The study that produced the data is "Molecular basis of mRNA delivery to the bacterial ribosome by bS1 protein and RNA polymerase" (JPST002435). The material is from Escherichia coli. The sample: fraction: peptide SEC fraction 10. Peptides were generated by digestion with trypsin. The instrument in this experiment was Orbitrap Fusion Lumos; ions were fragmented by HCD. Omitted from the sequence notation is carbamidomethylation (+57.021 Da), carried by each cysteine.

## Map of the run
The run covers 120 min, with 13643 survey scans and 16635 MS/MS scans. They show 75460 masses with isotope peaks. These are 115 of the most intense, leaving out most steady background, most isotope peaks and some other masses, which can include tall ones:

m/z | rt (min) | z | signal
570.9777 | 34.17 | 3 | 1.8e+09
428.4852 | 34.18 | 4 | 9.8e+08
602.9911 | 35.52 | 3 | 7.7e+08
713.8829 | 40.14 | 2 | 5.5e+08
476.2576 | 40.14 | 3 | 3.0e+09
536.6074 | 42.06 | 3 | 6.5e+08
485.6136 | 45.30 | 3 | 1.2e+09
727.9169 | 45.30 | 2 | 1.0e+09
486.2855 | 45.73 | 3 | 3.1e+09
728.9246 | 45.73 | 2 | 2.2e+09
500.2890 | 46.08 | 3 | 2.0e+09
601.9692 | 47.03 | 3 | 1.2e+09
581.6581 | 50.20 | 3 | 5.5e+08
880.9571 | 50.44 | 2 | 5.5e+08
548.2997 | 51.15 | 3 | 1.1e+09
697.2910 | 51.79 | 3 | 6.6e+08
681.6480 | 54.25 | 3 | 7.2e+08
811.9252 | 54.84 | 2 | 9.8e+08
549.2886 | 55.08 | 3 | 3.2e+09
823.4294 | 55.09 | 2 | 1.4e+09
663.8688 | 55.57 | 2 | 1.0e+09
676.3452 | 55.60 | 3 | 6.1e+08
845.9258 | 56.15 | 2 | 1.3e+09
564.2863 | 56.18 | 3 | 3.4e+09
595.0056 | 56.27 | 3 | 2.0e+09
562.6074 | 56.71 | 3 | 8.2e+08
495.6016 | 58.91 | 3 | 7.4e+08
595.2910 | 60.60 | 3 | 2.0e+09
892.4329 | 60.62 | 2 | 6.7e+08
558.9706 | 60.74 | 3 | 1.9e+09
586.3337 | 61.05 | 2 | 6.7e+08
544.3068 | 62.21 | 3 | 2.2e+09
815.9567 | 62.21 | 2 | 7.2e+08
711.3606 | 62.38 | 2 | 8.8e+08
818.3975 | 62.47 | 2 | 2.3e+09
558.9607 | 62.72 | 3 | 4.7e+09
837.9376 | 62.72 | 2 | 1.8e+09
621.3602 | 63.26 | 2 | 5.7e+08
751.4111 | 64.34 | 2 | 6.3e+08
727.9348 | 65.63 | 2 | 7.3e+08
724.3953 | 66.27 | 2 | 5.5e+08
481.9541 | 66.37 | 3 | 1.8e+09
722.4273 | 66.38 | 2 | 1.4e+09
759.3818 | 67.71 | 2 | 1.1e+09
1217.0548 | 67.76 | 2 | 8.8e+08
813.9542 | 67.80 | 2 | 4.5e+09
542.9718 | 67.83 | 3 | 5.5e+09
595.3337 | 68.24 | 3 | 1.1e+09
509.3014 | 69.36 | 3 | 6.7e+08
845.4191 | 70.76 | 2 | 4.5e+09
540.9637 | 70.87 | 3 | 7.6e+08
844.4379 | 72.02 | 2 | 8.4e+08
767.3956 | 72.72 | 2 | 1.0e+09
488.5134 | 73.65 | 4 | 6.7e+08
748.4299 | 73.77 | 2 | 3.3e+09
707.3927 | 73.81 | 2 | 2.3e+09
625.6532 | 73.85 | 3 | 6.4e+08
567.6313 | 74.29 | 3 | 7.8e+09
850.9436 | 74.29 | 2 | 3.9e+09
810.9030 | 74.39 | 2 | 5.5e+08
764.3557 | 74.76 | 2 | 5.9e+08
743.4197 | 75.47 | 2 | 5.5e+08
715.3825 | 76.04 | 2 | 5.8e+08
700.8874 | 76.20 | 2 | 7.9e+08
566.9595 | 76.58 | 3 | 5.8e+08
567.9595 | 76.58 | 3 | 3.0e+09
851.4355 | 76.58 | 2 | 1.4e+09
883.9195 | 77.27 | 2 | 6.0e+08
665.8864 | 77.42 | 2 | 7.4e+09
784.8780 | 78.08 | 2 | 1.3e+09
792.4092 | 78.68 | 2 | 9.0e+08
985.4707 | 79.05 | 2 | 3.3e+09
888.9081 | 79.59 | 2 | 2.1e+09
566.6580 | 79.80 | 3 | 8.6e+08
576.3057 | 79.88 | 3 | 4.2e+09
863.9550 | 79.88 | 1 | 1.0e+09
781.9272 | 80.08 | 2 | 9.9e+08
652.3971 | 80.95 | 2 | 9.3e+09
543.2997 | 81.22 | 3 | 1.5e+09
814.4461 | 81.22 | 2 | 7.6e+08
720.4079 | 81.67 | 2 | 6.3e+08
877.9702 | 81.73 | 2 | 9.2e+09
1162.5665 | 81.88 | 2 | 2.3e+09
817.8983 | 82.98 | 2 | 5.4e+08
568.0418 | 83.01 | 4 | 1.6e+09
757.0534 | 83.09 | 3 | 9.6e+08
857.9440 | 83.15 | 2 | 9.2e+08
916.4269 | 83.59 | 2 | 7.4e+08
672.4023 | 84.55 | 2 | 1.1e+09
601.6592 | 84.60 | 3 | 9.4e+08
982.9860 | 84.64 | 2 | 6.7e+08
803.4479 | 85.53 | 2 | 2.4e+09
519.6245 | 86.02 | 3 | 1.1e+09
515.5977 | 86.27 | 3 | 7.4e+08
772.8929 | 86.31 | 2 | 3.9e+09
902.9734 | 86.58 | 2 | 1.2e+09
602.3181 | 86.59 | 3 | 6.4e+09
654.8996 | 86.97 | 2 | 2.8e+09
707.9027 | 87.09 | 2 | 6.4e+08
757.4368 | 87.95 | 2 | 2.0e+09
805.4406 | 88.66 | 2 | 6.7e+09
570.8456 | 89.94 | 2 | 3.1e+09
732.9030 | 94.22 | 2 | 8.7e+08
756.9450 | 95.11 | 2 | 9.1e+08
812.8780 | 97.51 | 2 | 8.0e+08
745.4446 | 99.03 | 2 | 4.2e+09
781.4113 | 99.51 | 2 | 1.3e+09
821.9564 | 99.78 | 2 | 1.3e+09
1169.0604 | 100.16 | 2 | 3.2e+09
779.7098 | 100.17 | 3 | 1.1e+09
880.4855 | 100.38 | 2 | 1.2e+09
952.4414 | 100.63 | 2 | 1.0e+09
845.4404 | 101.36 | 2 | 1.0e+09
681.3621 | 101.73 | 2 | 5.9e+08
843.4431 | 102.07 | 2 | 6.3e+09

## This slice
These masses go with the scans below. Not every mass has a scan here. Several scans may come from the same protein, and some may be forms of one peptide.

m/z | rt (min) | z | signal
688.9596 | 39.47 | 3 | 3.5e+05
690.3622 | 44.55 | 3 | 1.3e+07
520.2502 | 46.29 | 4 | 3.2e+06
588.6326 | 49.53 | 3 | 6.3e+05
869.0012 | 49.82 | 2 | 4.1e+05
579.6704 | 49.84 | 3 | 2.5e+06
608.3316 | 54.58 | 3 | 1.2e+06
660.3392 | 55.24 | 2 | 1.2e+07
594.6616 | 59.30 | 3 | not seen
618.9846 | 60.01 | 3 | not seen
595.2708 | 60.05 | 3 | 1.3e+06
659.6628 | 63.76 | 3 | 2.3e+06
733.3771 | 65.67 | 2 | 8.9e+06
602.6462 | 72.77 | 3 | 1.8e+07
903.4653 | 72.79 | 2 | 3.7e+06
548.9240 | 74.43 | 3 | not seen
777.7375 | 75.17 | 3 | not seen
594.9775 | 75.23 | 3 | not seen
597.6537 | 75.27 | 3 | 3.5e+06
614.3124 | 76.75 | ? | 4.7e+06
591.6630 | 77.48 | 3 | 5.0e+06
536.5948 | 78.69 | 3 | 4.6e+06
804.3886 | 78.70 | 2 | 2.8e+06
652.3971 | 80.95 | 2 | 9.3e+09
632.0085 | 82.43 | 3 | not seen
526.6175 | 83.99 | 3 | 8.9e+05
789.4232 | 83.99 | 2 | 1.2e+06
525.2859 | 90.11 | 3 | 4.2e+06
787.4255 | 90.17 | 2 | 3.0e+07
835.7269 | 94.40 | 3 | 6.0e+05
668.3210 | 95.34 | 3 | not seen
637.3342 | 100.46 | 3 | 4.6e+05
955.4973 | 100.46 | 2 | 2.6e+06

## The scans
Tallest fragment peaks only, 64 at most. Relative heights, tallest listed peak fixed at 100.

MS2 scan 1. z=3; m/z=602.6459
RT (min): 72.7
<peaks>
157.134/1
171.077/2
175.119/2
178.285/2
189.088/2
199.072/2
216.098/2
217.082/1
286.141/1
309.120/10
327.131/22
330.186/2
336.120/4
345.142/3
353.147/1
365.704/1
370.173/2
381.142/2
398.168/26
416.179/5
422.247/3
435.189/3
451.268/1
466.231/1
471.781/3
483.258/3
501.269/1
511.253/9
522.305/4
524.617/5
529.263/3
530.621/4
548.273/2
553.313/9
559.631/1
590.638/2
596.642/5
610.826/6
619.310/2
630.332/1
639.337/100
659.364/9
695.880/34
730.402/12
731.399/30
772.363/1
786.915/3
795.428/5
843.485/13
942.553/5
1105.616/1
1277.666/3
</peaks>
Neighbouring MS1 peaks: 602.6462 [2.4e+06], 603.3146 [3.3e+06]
Assignment: ESQAIGDYVLAHAYLR (prob. 0.99)
Protein: AMP nucleosidase (amn, P0AE13)
Interpreted peaks:
y11++ 639.337
y12++ 695.880
y13++ 731.399
b4-H2O 398.168
b3-H2O 327.131
y7 843.485
y6 730.402
b5-H2O 511.253
y5 659.364
y9++ 553.313
y10++ 610.826
b4 416.179
y14++ 795.428
precursor-H2O+++ 596.642
y8 942.553
y4 522.305
int(GDY) 336.120
y14+++ 530.621
y7++ 422.247
int(GDYV) 435.189
y14-NH3++ 786.915
b5 529.263
b3 345.142
y8++ 471.781
y11 1277.666
int(SQ) 216.098
b2-H2O 199.072
y1 175.119
a2 189.088
y5++ 330.186
y3 451.268
y9 1105.616
int(IGD) 286.141
y6++ 365.704
y11-H2O++ 630.332
b2 217.082
a5 501.269
y15+++ 559.631

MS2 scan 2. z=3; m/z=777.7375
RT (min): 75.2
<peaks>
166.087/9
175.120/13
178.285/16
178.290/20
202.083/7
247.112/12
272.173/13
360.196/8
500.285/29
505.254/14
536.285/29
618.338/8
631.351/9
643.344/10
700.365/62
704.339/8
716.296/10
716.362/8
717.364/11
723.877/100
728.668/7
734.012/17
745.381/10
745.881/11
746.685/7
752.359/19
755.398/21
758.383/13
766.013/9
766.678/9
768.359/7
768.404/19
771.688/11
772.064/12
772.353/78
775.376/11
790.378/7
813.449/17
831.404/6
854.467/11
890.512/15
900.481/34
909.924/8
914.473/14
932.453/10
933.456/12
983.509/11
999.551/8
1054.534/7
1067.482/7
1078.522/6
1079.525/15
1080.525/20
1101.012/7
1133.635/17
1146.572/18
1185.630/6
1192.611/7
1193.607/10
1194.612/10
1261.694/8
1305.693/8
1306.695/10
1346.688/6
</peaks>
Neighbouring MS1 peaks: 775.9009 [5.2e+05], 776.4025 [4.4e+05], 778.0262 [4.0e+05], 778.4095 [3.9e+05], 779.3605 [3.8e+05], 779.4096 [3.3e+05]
Assignment: KANQFDAPISIYEVHLGSWR (prob. 0.99)
Protein: 1,4-alpha-glucan branching enzyme GlgB (glgB, Q8X6X6)
Interpreted peaks:
y6 755.398
y9 1146.572
y4 505.254
y1 175.120
precursor-NH3+++ 772.064
y7 854.467
b7 775.376
y8 983.509
b6 704.339
y5 618.338
b10-H2O 1054.534
b11 1185.630
y11 1346.688

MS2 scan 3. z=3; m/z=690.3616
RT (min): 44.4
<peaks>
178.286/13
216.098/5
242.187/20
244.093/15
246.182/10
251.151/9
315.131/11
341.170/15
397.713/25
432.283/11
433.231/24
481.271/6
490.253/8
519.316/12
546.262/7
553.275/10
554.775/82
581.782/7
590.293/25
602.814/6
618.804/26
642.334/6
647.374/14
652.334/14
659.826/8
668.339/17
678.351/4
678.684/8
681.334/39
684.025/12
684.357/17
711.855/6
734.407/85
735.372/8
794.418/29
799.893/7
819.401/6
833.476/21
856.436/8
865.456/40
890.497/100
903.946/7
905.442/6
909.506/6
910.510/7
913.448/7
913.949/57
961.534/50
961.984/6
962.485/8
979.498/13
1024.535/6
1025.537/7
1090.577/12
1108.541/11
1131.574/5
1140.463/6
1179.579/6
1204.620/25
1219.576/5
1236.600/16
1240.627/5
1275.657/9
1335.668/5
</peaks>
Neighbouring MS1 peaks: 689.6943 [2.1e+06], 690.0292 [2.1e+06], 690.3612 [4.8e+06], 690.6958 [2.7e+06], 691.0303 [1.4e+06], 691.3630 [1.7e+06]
Assignment: HLSSQQLANEAGVSQSSVVK (prob. 0.99)
Protein: Uncharacterized HTH-type transcriptional regulator YfhH (yfhH, P37767)
Interpreted peaks:
y9 890.497
y7 734.407
b10++ 554.775
y10 961.534
b8 865.456
b6 681.334
b7 794.418
b12++ 618.804
y12 1204.620
b11++ 590.293
b7++ 397.713
b8++ 433.231
y8 833.476
precursor-H2O+++ 684.357
b13++ 668.339
b12 1236.600
int(NE) 244.093
b6++ 341.170
y6 647.374
b9 979.498
y5 519.316
y11 1090.577
b10 1108.541
int(ANE) 315.131
y4 432.283
b5 553.275
y2 246.182
b2 251.151
y13 1275.657
b19++ isotope 962.485
b9++ 490.253
b13-NH3++ 659.826
b11-NH3++ 581.782
b10-NH3++ 546.262
b18-NH3++ 903.946
b14++ 711.855
b16++ 819.401
b19++ 961.984
b11 1179.579
y10++ 481.271
y12++ 602.814
b12-NH3 1219.576
int(SQ) 216.098
b13 1335.668

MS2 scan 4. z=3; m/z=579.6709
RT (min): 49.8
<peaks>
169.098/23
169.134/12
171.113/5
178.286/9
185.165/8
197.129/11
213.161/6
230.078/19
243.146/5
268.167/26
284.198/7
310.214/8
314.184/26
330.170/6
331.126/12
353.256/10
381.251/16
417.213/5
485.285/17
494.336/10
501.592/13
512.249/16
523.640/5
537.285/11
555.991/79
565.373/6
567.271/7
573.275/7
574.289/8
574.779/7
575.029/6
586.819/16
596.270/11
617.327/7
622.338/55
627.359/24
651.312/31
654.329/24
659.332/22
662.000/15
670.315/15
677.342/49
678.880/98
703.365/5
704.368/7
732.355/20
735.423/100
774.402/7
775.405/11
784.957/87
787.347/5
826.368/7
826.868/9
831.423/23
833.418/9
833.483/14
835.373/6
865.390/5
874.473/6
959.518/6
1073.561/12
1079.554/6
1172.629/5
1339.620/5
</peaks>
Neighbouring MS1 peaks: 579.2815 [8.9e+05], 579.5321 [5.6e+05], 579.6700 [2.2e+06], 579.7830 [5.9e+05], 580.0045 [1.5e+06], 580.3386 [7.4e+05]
Assignment: APVILAVNKVDNVQEK (prob. 0.99)
Protein: GTPase Era (era, P58070)
Interpreted peaks:
y13++ 735.423
y12++ 678.880
y14++ 784.957
y15+++ 555.991
y11++ 622.338
b3 268.167
b2 169.098
y7 831.423
y6 732.355
int(DN) 230.078
b4 381.251
y10++ 586.819
y15++ 833.483
y9 1073.561
int(PV-CO) 169.134
y9++ 537.285
int(PV) 197.129
a4 353.256
b5 494.336
int(PVI) 310.214
int(VI-CO) 185.165
int(LAV) 284.198
y5 617.327
b6 565.373
y8 959.518
int(VI) 213.161
int(AV) 171.113
int(NK) 243.146
y10 1172.629
y14+++ 523.640

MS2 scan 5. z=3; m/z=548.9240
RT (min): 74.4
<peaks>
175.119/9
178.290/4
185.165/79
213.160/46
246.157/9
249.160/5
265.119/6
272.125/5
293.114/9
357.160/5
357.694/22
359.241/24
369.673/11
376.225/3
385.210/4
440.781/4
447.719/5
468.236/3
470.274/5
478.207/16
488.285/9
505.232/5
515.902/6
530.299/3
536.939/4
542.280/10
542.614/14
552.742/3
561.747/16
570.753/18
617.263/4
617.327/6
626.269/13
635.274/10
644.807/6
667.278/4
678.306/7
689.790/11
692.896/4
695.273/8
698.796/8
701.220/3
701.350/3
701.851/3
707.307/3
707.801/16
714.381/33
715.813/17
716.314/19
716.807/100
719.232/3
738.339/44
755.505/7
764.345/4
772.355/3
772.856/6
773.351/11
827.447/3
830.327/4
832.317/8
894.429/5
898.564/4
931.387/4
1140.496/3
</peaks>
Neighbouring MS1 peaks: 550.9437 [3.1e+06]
Assignment: no reliable match

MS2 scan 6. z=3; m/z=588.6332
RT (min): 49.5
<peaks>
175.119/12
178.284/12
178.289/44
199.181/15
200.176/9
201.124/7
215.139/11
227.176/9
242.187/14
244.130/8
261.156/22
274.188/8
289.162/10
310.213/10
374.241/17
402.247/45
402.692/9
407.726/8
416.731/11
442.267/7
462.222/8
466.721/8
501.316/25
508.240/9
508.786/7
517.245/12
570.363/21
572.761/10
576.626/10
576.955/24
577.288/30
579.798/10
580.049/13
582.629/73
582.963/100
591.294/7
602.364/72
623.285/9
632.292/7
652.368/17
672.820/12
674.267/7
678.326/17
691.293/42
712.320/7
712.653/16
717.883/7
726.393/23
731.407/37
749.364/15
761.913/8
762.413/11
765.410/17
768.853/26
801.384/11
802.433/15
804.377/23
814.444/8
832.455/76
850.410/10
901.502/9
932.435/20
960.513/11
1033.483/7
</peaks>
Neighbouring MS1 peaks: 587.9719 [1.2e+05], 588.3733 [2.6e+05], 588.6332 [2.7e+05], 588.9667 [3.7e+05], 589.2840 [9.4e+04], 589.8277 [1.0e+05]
Assignment: no peptide assigned

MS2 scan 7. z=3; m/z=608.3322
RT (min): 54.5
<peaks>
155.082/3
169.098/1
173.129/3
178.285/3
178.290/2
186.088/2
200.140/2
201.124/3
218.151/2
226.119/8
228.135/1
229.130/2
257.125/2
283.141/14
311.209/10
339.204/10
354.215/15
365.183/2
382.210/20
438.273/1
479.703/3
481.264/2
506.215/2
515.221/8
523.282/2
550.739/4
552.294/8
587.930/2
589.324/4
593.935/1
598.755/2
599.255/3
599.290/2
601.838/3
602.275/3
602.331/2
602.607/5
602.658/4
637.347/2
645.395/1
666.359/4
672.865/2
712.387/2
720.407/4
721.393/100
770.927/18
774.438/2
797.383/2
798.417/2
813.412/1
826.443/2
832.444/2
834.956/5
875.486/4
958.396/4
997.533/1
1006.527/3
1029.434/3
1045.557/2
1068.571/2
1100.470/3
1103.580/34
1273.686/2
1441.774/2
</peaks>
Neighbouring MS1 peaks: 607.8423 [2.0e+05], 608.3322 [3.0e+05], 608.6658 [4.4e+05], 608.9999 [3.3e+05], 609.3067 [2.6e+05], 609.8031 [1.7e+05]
Assignment: GPQVPAGLPMTEEQLKK (prob. 0.99)
Protein: Ribosomal RNA small subunit methyltransferase H (rsmH, P60391)
Interpreted peaks:
y13++ 721.393
y9 1103.580
b4 382.210
y14++ 770.927
a4 354.215
b3 283.141
int(PAGL) 339.204
int(PQ) 226.119
y9++ 552.294
y15++ 834.956
y7 875.486
precursor-NH3+++ 602.658
y16+++ 589.324
b8 720.407
b2 155.082
y8 1006.527
y15-NH3++ 826.443
precursor-H2O+++ 602.331
y12++ 672.865
y11++ 637.347
b4-NH3 365.183
y13-H2O++ 712.387
int(QV-CO) 200.140
y13 1441.774
y6 774.438
y11 1273.686
int(QV) 228.135
y5 645.395
int(PA) 169.098

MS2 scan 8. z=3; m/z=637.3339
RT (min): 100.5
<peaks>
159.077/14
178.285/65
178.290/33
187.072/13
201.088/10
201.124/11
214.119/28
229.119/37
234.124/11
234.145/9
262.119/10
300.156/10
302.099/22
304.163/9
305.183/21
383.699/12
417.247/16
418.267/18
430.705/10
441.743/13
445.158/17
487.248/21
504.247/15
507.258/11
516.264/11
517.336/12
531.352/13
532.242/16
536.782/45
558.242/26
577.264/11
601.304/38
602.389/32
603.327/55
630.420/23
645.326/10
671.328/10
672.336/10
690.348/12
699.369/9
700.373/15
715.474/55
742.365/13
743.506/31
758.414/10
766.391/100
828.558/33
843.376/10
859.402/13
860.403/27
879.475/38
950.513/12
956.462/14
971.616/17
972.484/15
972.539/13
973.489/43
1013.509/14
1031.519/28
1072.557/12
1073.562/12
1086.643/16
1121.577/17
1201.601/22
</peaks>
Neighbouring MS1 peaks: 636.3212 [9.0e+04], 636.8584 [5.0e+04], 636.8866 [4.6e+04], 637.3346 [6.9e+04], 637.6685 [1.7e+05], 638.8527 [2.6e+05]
Assignment: EVSNFLVGNALYWIER (prob. 0.99)
Protein: 1,4-alpha-glucan branching enzyme GlgB (glgB, Q8X6X6)
Interpreted peaks:
y5 766.391
y4 603.327
y6 879.475
b2 229.119
b10 1031.519
y9 1121.577
y3 417.247
b10-H2O 1013.509
y7 950.513
b6 690.348
y5++ 383.699
a2 201.124
b5 577.264
b6-H2O 672.336
y2 304.163

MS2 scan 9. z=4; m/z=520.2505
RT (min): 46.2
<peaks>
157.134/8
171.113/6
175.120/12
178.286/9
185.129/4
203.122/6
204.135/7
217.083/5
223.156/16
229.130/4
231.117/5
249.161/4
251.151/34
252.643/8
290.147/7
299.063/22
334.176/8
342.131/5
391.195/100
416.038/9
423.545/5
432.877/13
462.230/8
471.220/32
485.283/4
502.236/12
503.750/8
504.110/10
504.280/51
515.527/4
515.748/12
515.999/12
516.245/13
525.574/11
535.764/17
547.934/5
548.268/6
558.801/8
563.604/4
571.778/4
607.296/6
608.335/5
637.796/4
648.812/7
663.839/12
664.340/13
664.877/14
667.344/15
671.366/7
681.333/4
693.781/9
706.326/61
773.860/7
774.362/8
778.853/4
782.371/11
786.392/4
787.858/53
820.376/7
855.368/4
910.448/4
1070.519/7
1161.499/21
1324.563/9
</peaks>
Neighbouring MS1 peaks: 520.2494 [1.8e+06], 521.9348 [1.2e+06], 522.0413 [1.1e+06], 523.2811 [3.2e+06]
Assignment: HLPEATHHFPEDYITDR (prob. 0.99)
Protein: GTPase Era (era, P58070)
Interpreted peaks:
y3 391.195
b12++ 706.326
b13++ 787.858
y4 504.280
b2 251.151
b12+++ 471.220
b9++ 535.764
a2 223.156
y5 667.344
precursor-NH3++++ isotope 516.245
b11+++ 432.877
precursor-H2O++++ 515.748
precursor-NH3++++ 515.999
y1 175.120
b13+++ 525.574
y6 782.371
y4++ 252.643
b8++ 462.230
y5++ 334.176
b11++ 648.812
b9 1070.519
y2 290.147
int(PED) 342.131
int(TD) 217.083
b7 786.392
b13-H2O++ 778.853
y10-H2O++ 637.796

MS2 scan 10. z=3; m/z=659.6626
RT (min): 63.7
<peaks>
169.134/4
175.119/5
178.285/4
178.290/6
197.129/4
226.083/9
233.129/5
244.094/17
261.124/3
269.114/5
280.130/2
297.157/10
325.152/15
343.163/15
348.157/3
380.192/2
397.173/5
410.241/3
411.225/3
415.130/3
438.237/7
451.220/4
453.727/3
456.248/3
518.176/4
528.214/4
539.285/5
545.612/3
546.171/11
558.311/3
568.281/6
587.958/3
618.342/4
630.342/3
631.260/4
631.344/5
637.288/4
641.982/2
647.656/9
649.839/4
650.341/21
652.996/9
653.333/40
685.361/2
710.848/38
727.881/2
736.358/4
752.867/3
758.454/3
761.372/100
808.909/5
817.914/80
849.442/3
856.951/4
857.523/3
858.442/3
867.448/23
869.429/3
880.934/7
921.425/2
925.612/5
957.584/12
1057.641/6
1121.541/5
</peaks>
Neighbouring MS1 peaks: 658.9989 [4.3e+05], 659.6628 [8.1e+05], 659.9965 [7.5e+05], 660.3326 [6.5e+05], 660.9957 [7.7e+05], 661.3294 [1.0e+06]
Assignment: ENVLTDGIQTFPDRTDR (prob. 0.99)
Protein: Putative glucose-6-phosphate 1-epimerase (yeaD, P39173)
Interpreted peaks:
y13++ 761.372
y14++ 817.914
y11++ 653.333
y12++ 710.848
y15++ 867.448
b2 244.094
b3-H2O 325.152
b3 343.163
b2-H2O 226.083
b4-H2O 438.237
y9++ 568.281
b5-H2O 539.285
y14-H2O++ 808.909
y1 175.119
y14+++ 545.612
y7++ 453.727
b4 456.248
y15-H2O++ 858.442
y6++ 380.192

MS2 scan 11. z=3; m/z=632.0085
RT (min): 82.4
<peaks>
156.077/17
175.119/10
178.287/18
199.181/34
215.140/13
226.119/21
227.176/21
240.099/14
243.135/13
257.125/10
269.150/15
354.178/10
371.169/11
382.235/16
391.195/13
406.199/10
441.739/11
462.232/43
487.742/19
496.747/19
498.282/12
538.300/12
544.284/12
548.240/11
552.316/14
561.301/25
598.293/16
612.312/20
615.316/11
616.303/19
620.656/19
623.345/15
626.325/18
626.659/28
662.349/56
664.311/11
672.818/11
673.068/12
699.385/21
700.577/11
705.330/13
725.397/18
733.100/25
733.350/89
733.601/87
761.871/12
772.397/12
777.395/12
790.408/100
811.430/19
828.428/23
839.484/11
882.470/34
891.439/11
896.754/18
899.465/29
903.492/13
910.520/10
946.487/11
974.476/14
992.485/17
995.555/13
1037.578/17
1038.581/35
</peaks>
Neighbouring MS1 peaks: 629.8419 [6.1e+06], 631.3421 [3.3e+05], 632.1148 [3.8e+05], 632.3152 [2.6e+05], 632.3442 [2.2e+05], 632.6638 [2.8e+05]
Assignment: VTRPEDLALAEFYLTR (prob. 0.90)
Protein: 2-C-methyl-D-erythritol 4-phosphate cytidylyltransferase (ispD, Q46893)
Interpreted peaks:
b8 882.470
y7 899.465
y6 828.428
y5 699.385
b7 811.430
y4 552.316
b9 995.555
b9++ 498.282
b8++ 441.739
y1 175.119
Apparently also in the isolation window: QQPYFLNTLQTVASER, charge 3, m/z 632.33; its peaks: b2 257.125, b3 354.178, y3 391.195, y4 462.232, y5 561.301, y6 662.349, b5 664.311, b6 777.395, y7 790.408, b7 891.439, y8 903.492, b8 992.485

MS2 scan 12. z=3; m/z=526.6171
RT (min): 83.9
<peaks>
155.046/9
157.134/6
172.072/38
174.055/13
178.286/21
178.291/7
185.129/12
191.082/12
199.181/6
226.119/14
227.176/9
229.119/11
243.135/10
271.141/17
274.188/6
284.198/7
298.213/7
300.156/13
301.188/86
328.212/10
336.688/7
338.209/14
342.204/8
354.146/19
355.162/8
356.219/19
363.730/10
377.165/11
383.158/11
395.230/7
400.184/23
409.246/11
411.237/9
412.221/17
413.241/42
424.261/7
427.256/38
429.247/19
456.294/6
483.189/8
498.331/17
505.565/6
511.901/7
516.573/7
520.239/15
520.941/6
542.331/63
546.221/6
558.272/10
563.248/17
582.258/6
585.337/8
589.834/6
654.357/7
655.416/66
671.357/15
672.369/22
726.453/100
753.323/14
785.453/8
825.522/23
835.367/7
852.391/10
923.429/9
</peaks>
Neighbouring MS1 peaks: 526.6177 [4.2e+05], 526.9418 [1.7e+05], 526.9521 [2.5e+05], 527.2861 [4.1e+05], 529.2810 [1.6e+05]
Assignment: GNVEYW[Trp->Kynurenin]VALIQPGK (prob. 0.90)
Protein: Large ribosomal subunit protein uL16 (rplP, P0ADY9)
Interpreted peaks:
y7 726.453
y3 301.188
y6 655.416
y5 542.331
b2 172.072
b4 400.184
y8 825.522
int(YW[Trp->Kynurenin]) 354.146
y4 429.247
y4-NH3 412.221
b3 271.141
b5 563.248
b6 753.323
int(QP) 226.119
int(AL) 185.129
int(VE) 229.119
b4-NH3 383.158
b7 852.391
y6++ 328.212
y7++ 363.730
b2-NH3 155.046
b8 923.429
y4-H2O 411.237
int(LI) 227.176
int(EYW[Trp->Kynurenin]) 483.189
y11++ 654.357
int(VAL) 284.198
int(ALI) 298.213
b7-NH3 835.367
int(VEYW[Trp->Kynurenin]) 582.258
precursor-NH3+++ 520.941
int(AL-CO) 157.134
int(LI-CO) 199.181
y10++ 589.834
b5-NH3 546.221

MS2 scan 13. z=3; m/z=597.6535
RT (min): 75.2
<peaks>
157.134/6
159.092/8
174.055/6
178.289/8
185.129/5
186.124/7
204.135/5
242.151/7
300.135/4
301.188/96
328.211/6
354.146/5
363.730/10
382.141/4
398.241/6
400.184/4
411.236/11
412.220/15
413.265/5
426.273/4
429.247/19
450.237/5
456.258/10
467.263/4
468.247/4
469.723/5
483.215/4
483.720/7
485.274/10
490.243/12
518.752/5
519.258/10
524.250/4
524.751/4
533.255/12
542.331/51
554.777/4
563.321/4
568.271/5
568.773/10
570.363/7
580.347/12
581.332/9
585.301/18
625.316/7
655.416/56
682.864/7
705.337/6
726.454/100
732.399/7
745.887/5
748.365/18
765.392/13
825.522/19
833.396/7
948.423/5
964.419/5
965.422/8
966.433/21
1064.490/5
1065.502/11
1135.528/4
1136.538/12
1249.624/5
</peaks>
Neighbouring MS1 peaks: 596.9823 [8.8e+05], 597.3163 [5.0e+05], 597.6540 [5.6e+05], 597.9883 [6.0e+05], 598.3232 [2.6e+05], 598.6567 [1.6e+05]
Against scan 12, the neutral mass is about 213.11 Da heavier. Shared peaks include that scan's y3, y4, y5, y6, y6++, y7, y7++ and y8. Moved by the same mass: that scan's b6 to 966.433 (b8 here), b7 to 1065.502 (b9 here), b8 to 1136.538 (b10 here).
Assignment: GKGNVEYW[Dioxidation]VALIQPGK (prob. 0.90)
Protein: Large ribosomal subunit protein uL16 (rplP, P0ADY9)
Interpreted peaks:
y7 726.454
y3 301.188
y6 655.416
y5 542.331
b8 966.433
y8 825.522
y4 429.247
b6 585.301
b7 748.365
y4-NH3 412.220
b10 1136.538
b9++ 533.255
b9 1065.502
y4-H2O 411.236
y7++ 363.730
b10++ 568.773
b5 456.258
W immonium 159.092
b2 186.124
b11++ 625.316
int(IQ) 242.151
b8++ 483.720
y6++ 328.211
int(AL-CO) 157.134
y8++ 413.265
y2 204.135
int(YW[Dioxidation]-CO) 354.146
b6-NH3 568.271
int(AL) 185.129
b8-H2O 948.423
b11 1249.624
b13++ 745.887
int(GNVE) 400.184
b9-H2O++ isotope 524.751
int(ALIQ) 426.273
b9-H2O++ 524.250
int(YW[Dioxidation]) 382.141

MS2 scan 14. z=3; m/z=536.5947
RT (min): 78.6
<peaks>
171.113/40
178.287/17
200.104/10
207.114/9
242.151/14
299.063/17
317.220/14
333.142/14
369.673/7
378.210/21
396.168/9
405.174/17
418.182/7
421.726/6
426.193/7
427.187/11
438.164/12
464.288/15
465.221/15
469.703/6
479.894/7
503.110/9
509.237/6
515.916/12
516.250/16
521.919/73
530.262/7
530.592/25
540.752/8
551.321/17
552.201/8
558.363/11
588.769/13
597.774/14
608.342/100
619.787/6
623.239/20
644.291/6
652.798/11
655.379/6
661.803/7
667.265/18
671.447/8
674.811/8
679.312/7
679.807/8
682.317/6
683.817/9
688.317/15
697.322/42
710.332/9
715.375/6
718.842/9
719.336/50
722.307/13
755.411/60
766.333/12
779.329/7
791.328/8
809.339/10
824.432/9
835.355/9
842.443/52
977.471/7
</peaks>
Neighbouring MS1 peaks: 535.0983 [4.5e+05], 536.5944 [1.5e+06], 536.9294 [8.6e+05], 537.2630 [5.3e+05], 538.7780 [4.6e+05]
Assignment: GLAQGTDVSFGSFGLK with an aluminium ion in place of three protons (+23.958 Da) (unlocalised) (prob. 0.90)
Protein: Large ribosomal subunit protein uL16 (rplP, P0ADY9)
Interpreted peaks:
y6 608.342
y7 755.411
y8 842.443
y14++ 719.336
b2 171.113
precursor-H2O+++ 530.592
y7++ 378.210
b7 667.265
y5 551.321
y4 464.288
b3 242.151
y3 317.220
b8 766.333
int(AQ) 200.104
b9-H2O 835.355
y14-H2O++ 710.332
y8-H2O 824.432
y13++ 683.817
y10++ 540.752
y13-H2O++ 674.811
y14+++ 479.894
y12++ 619.787
y8++ 421.726

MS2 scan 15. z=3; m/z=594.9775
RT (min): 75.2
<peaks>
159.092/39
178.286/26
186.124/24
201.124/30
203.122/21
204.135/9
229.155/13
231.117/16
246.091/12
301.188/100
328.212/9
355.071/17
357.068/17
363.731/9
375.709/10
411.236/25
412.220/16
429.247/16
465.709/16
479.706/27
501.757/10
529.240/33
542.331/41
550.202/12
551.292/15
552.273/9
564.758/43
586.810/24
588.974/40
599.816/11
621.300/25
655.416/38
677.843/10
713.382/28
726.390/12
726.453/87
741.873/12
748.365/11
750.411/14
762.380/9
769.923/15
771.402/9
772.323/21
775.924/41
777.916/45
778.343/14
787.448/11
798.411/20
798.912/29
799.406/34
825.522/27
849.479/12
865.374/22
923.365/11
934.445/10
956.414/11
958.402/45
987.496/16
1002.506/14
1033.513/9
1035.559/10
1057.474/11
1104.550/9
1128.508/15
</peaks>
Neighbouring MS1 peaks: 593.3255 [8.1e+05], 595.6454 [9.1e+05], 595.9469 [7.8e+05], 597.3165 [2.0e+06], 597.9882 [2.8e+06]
Assignment: no peptide assigned

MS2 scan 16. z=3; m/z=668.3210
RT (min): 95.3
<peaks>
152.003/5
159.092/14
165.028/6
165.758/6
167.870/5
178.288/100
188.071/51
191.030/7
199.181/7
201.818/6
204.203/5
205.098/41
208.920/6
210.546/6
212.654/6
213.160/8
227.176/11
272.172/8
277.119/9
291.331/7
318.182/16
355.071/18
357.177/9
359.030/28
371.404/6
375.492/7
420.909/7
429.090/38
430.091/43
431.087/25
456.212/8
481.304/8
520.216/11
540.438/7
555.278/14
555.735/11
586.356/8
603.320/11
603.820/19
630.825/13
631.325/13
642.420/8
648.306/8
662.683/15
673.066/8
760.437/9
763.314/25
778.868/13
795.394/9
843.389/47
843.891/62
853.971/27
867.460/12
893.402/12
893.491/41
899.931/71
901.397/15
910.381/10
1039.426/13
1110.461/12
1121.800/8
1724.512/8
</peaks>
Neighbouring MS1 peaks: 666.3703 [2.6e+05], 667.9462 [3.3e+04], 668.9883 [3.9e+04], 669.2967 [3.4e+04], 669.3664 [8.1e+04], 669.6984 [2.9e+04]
Assignment: KDMQEMFEAPVHLELW (prob. 0.90)
Protein: GTPase Era (era, P58070)
Interpreted peaks:
b15++ 899.931
b14++ isotope 843.891
b14++ 843.389
y1 205.098
y7 893.491
b6 763.314
y2 318.182
W immonium 159.092
b8 1039.426
b13++ 778.868
b9 1110.461
b8++ 520.216
b9++ 555.735
b7 910.381

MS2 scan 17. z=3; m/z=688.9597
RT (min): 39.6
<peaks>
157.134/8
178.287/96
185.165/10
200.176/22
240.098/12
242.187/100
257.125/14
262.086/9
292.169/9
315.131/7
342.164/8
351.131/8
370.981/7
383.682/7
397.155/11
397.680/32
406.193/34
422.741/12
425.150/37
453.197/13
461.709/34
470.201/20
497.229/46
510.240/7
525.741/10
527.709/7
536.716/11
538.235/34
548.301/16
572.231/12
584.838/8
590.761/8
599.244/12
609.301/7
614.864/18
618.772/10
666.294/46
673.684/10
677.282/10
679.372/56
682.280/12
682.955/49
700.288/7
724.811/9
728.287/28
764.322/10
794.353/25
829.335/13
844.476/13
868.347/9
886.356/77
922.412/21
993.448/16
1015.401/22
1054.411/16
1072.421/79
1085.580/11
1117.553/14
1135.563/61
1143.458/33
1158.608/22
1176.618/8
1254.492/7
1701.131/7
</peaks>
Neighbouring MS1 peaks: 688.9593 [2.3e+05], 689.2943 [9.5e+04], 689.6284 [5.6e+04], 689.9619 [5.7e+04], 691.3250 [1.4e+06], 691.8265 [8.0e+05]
Assignment: M[Oxidation]NYLQQQAGEGTEEHQDA (prob. 0.99)
Protein: Protein-export protein SecB (secB, P0AG88)
Interpreted peaks:
y10 1072.421
y8 886.356
precursor-H2O+++ 682.955
b5 666.294
b3 425.150
b4 538.235
y11 1143.458
y6 728.287
b6 794.353
y9 1015.401
b7 922.412
y4 470.201
b8 993.448
y10-H2O 1054.411
int(QQ) 257.125
y7 829.335
y11++ 572.231
y5 599.244
y10++ 536.716
a3 397.155
y14++ 764.322
b2 262.086
y8-H2O 868.347
y12-NH3 1254.492
a4 510.240
y3-H2O 315.131
y13++ 700.288
y10-H2O++ 527.709

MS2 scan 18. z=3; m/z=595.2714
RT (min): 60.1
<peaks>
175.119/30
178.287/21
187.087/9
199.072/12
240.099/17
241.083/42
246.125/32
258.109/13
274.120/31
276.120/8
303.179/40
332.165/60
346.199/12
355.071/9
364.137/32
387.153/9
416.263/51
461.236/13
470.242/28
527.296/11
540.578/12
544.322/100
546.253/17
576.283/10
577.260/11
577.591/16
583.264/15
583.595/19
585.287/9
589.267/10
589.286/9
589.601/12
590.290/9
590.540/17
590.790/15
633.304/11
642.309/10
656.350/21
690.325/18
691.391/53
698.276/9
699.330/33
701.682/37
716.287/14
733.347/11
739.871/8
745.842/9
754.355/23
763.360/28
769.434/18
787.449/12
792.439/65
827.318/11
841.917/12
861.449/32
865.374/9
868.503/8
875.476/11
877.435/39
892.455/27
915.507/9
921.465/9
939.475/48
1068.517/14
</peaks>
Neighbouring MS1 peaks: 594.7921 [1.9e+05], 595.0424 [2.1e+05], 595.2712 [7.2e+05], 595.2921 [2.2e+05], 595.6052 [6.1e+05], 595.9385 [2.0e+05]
Assignment: [Acetyl]-SEQNNTEM[Oxidation]TFQIQR (prob. 0.99)
Protein: Protein-export protein SecB (secB, P0AG88)
Interpreted peaks:
y4 544.322
y6 792.439
y5 691.391
y3 416.263
y7 939.475
b2-H2O 241.083
y2 303.179
y11++ 699.330
y1 175.119
y7++ 470.242
y12++ 763.360
y12-H2O++ 754.355
y11-H2O++ 690.325
int(EQ-H2O) 240.099
b6 716.287
y8 1068.517
int(EQ) 258.109
y7-H2O++ 461.236
precursor-NH3+++ 589.601
y5++ 346.199
b7-H2O 827.318
y7-CH4SO 875.476
y10-H2O++ 633.304
y4-NH3 527.296
y10++ 642.309
precursor-H2O+++ 589.267
y9-H2O++ 576.283
y9++ 585.287
b6-H2O 698.276
y7-H2O 921.465
b3 387.153

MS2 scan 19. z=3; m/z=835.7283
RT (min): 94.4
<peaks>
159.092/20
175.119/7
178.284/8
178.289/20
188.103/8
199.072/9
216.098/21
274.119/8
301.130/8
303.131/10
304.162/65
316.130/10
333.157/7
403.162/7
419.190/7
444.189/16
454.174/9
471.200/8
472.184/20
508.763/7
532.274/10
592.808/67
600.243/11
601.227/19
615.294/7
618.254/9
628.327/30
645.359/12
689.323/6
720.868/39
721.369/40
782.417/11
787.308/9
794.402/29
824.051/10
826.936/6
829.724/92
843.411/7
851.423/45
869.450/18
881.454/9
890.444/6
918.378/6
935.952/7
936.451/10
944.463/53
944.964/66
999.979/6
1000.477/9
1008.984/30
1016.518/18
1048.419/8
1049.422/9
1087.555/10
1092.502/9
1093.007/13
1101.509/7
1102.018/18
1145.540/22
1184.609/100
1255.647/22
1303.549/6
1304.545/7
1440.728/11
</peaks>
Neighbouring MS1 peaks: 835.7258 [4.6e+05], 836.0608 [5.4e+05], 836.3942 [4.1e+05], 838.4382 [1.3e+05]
Assignment: QSSWEWNFGQAPAFSHLLDER (prob. 0.99)
Protein: Lipoate-protein ligase A (lplA, P32099)
Interpreted peaks:
y10 1184.609
precursor-H2O+++ 829.724
y10++ 592.808
y16++ isotope 944.964
y2 304.162
y16++ 944.463
y15++ 851.423
y13++ isotope 721.369
y13++ 720.868
y17++ 1008.984
y11++ 628.327
y14++ 794.402
y11 1255.647
y19++ 1145.540
b2 216.098
W immonium 159.092
b4-NH3 472.184
b5-NH3 601.227
y8 1016.518
y18++ 1102.018
y7 869.450
b19-H2O++ isotope 1093.007
y5 645.359
y6 782.417
b5-H2O 600.243
y13 1440.728
y16-NH3++ isotope 936.451
y9 1087.555
int(WE) 316.130
b3 303.131
y4 532.274
b6-NH3 787.308
b5 618.254
y17-NH3++ 1000.477
b2-NH3 199.072
b8-NH3 isotope 1049.422
b19-H2O++ 1092.502
int(SW) 274.119
a2 188.103
int(WN) 301.130
b8-NH3 1048.419
b4-H2O 471.200
y3 419.190
int(FGQ) 333.157
int(SWE) 403.162
y16-NH3++ 935.952
b11-NH3 1304.545
b19++ 1101.509
y8++ 508.763
y1 175.119
y17-H2O++ 999.979
b7 918.378
b11-H2O 1303.549

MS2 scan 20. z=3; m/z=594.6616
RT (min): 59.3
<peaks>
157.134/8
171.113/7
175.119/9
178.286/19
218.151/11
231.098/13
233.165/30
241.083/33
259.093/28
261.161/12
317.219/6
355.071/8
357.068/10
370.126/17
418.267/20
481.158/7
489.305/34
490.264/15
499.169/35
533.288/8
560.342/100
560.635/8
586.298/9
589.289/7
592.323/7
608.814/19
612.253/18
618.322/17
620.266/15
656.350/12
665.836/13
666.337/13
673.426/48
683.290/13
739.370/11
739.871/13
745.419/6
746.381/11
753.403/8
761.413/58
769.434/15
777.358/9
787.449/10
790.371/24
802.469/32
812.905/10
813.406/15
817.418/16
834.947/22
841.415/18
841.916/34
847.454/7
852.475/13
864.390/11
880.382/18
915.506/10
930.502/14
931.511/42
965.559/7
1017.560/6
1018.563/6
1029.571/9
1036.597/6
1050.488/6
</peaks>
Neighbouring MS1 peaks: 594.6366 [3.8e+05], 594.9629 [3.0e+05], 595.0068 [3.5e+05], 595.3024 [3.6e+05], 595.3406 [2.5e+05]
Assignment: LFGGQHLVIAQQSLDR (prob. 0.99)
Protein: Probable ketoamine kinase YniA (yniA, P58065)
Interpreted peaks:
y14++ 761.413
a2 233.165
y15++ 834.947
y5 618.322
y7 817.418
y4 490.264
y8 930.502
b8 852.475
b2 261.161
y6 746.381
y9 1029.571
y1 175.119
b7 753.403
b9 965.559
b10 1036.597
Apparently also in the isolation window: DVHEAAADALGLDDSQR, charge 3, m/z 594.95; its peaks: y5 620.266, y7 790.371, b9 880.382, b11 1050.488

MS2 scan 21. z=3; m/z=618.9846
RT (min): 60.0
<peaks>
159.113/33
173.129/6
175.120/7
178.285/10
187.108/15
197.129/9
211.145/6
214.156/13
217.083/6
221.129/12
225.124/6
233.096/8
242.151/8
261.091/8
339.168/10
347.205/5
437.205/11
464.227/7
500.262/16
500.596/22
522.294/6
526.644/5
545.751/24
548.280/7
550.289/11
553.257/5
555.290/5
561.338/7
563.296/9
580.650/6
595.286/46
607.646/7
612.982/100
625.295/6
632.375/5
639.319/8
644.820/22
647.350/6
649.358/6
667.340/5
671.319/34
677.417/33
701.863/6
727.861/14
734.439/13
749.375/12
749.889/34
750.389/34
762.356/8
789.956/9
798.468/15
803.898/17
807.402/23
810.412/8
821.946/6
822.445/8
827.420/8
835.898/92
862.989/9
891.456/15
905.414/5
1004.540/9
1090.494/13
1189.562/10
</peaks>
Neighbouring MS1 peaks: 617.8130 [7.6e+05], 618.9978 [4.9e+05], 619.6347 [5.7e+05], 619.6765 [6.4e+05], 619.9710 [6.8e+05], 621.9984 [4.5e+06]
Assignment: QLDPLVVGQE[Methyl]HYDTAR (prob. 0.90)
Protein: ATP synthase subunit beta (atpD, P0ABB6)
Interpreted peaks:
precursor-H2O+++ 612.982
y10++ 595.286
y13++ isotope 750.389
y13++ 749.889
y9++ 545.751
y14++ 807.402
y13+++ isotope 500.596
y11++ 644.820
y13+++ 500.262
a2 214.156
y9 1090.494
b5-NH3 550.289
b4-NH3 437.205
b3-H2O 339.168
y10 1189.562
b2 242.151
y6 762.356
y1 175.120
y5 625.295
b2-NH3 225.124
b6-NH3 649.358
y3 347.205
y7 905.414

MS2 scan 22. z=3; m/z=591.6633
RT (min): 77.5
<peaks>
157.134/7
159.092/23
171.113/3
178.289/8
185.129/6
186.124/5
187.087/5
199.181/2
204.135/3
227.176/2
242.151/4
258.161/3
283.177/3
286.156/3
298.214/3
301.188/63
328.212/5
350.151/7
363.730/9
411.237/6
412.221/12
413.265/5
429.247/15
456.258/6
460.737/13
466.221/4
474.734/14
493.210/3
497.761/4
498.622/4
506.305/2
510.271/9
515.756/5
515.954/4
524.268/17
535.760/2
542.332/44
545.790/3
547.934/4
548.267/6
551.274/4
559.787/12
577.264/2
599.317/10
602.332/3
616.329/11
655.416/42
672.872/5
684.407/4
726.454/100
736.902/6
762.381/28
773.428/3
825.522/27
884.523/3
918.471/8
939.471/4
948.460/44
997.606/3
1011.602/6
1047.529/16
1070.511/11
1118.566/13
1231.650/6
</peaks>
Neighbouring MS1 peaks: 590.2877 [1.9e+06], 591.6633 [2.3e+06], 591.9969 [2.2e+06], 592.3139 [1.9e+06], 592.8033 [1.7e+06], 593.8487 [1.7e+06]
Against scan 13, the neutral mass is about 17.97 Da lighter. The peaks in common include that scan's y4, y5, y6, y6++, y7, y7++, y8 and y8++. Shifted by that mass, divided by the ion's charge: scan 13's b8 to 948.460, b8++ to 474.734, b9 to 1047.529, b9++ to 524.268, b10 to 1118.566.
Assignment: GKGNVE[Methyl]YWVALIQPGK (prob. 0.90)
Protein: Large ribosomal subunit protein uL16 (rplP, P0ADY9)
Interpreted peaks:
y7 726.454
y3 301.188
b8 948.460
y5 542.332
y6 655.416
b7 762.381
y8 825.522
W immonium 159.092
b9++ 524.268
b9 1047.529
y4 429.247
b8++ 474.734
b10 1118.566
b10++ 559.787
y4-NH3 412.221
b11++ 616.329
b6 599.317
y7++ 363.730
int(YW) 350.151
int(AL-CO) 157.134
y4-H2O 411.237
b5 456.258
y9 1011.602
b11 1231.650
b13++ 736.902
int(AL) 185.129
y6++ 328.212
y8++ 413.265
b12++ 672.872
b9-NH3++ 515.756
b2 186.124
b8-NH3++ 466.221
int(IQ) 242.151
b10-NH3++ 551.274
y2 204.135
int(ALI) 298.214
int(E[Methyl]YW) 493.210
y3-H2O 283.177
int(VA) 171.113
int(WV) 286.156
int(WV-CO) 258.161
int(LI-CO) 199.181
y9++ 506.305
int(LI) 227.176

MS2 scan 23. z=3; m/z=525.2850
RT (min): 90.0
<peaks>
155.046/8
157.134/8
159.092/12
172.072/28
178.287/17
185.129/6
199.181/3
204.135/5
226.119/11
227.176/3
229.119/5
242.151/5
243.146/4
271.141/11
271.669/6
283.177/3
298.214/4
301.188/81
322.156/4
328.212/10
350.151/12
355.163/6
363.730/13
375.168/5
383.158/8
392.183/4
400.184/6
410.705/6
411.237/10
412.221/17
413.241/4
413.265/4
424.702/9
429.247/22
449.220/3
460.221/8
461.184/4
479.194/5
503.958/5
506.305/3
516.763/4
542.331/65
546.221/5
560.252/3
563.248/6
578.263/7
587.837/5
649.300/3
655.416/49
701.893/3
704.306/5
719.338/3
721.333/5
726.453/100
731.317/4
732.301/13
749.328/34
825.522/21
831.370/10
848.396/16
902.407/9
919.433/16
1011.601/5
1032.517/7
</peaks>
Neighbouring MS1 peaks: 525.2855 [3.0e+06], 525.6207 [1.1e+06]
Compared with scan 12, this peptide measures about 4.00 Da lighter. Shared peaks include scan 12's y3, y4, y5, y6, y6++, y7, y7++ and y8. Moved by the same mass, divided by the ion's charge: that scan's b6 to 749.328, b7 to 848.396, b8 to 919.433, y10++ to 587.837.
Assignment: GNVEYWVALIQPGK (prob. 0.99)
Protein: Large ribosomal subunit protein uL16 (rplP, P0ADY9)
Interpreted peaks:
y7 726.453
y3 301.188
y5 542.331
y6 655.416
b6 749.328
b2 172.072
y4 429.247
y8 825.522
y4-NH3 412.221
b8 919.433
b7 848.396
y7++ 363.730
b6-NH3 732.301
W immonium 159.092
int(YW) 350.151
int(QP) 226.119
b3 271.141
b7-NH3 831.370
y4-H2O 411.237
y6++ 328.212
b8-NH3 902.407
b2-NH3 155.046
int(AL-CO) 157.134
b4-NH3 383.158
b9 1032.517
int(VEYW) 578.263
int(AL) 185.129
y5++ 271.669
b4 400.184
b5 563.248
int(VE) 229.119
y9 1011.601
y10++ 587.837
int(IQ) 242.151
b5-NH3 546.221
y2 204.135
a6 721.333
int(EYW) 479.194
y8++ 413.265
b6-H2O 731.317
int(VEY) 392.183
int(EYW-H2O) 461.184
int(YW-CO) 322.156
int(ALI) 298.214
a3 243.146
int(YWV) 449.220
int(LI) 227.176
y3-H2O 283.177
y9++ 506.305
y12++ 701.893
int(LI-CO) 199.181

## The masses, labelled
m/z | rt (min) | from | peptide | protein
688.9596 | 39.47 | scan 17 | M[Oxidation]NYLQQQAGEGTEEHQDA | secB
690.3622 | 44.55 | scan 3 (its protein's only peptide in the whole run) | HLSSQQLANEAGVSQSSVVK | yfhH (rests on one peptide)
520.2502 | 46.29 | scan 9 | HLPEATHHFPEDYITDR | era
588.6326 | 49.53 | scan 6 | not assigned | -
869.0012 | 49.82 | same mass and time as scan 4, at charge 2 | APVILAVNKVDNVQEK | era
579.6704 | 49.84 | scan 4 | APVILAVNKVDNVQEK | era
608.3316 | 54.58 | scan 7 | GPQVPAGLPMTEEQLKK | rsmH
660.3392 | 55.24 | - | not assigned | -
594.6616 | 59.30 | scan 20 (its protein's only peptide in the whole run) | LFGGQHLVIAQQSLDR | yniA (rests on one peptide)
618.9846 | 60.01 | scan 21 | QLDPLVVGQE[Methyl]HYDTAR | atpD
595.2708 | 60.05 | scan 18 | [Acetyl]-SEQNNTEM[Oxidation]TFQIQR | secB
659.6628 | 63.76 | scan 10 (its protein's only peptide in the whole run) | ENVLTDGIQTFPDRTDR | yeaD (rests on one peptide)
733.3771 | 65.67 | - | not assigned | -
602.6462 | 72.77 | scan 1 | ESQAIGDYVLAHAYLR | amn
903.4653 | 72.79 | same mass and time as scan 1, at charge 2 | ESQAIGDYVLAHAYLR | amn
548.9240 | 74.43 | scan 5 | not assigned | -
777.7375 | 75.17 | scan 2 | KANQFDAPISIYEVHLGSWR | glgB
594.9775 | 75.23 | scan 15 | not assigned | -
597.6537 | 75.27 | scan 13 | GKGNVEYW[Dioxidation]VALIQPGK | rplP
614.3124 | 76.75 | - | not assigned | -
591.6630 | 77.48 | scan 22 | GKGNVE[Methyl]YWVALIQPGK | rplP
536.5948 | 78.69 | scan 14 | GLAQGTDVSFGSFGLK plus an aluminium ion in place of three protons (+23.958 Da), site not determined | rplP
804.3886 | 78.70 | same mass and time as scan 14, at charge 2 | GLAQGTDVSFGSFGLK with an aluminium ion in place of three protons (+23.958 Da) (unlocalised) | rplP
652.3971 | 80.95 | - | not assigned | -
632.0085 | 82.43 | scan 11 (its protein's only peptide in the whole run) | VTRPEDLALAEFYLTR | ispD (rests on one peptide)
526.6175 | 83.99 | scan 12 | GNVEYW[Trp->Kynurenin]VALIQPGK | rplP
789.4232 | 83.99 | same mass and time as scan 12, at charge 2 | GNVEYW[Trp->Kynurenin]VALIQPGK | rplP
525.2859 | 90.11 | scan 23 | GNVEYWVALIQPGK | rplP
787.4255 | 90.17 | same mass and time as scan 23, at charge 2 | GNVEYWVALIQPGK | rplP
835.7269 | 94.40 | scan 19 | QSSWEWNFGQAPAFSHLLDER | lplA
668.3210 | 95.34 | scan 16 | KDMQEMFEAPVHLELW | era
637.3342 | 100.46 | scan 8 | EVSNFLVGNALYWIER | glgB
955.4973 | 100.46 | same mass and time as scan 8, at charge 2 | EVSNFLVGNALYWIER | glgB

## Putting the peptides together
- Scans 2 and 8: 2 peptides of 1,4-alpha-glucan branching enzyme GlgB (glgB, Q8X6X6). These scans cover residues 235-254 and 381-396 of its 728 residues.
- Scans 4, 9 and 16: 3 peptides of GTPase Era (era, P58070). These scans cover residues 117-132, 172-188 and 263-278 of its 301 residues.
- Scans 12, 13, 14, 22 and 23: 3 peptides of Large ribosomal subunit protein uL16 (rplP, P0ADY9). These scans cover residues 19-34 and 85-100 of its 136 residues.
- Scans 17 and 18: 2 peptides of Protein-export protein SecB (secB, P0AG88). These scans cover residues 2-15 and 138-155 of its 155 residues.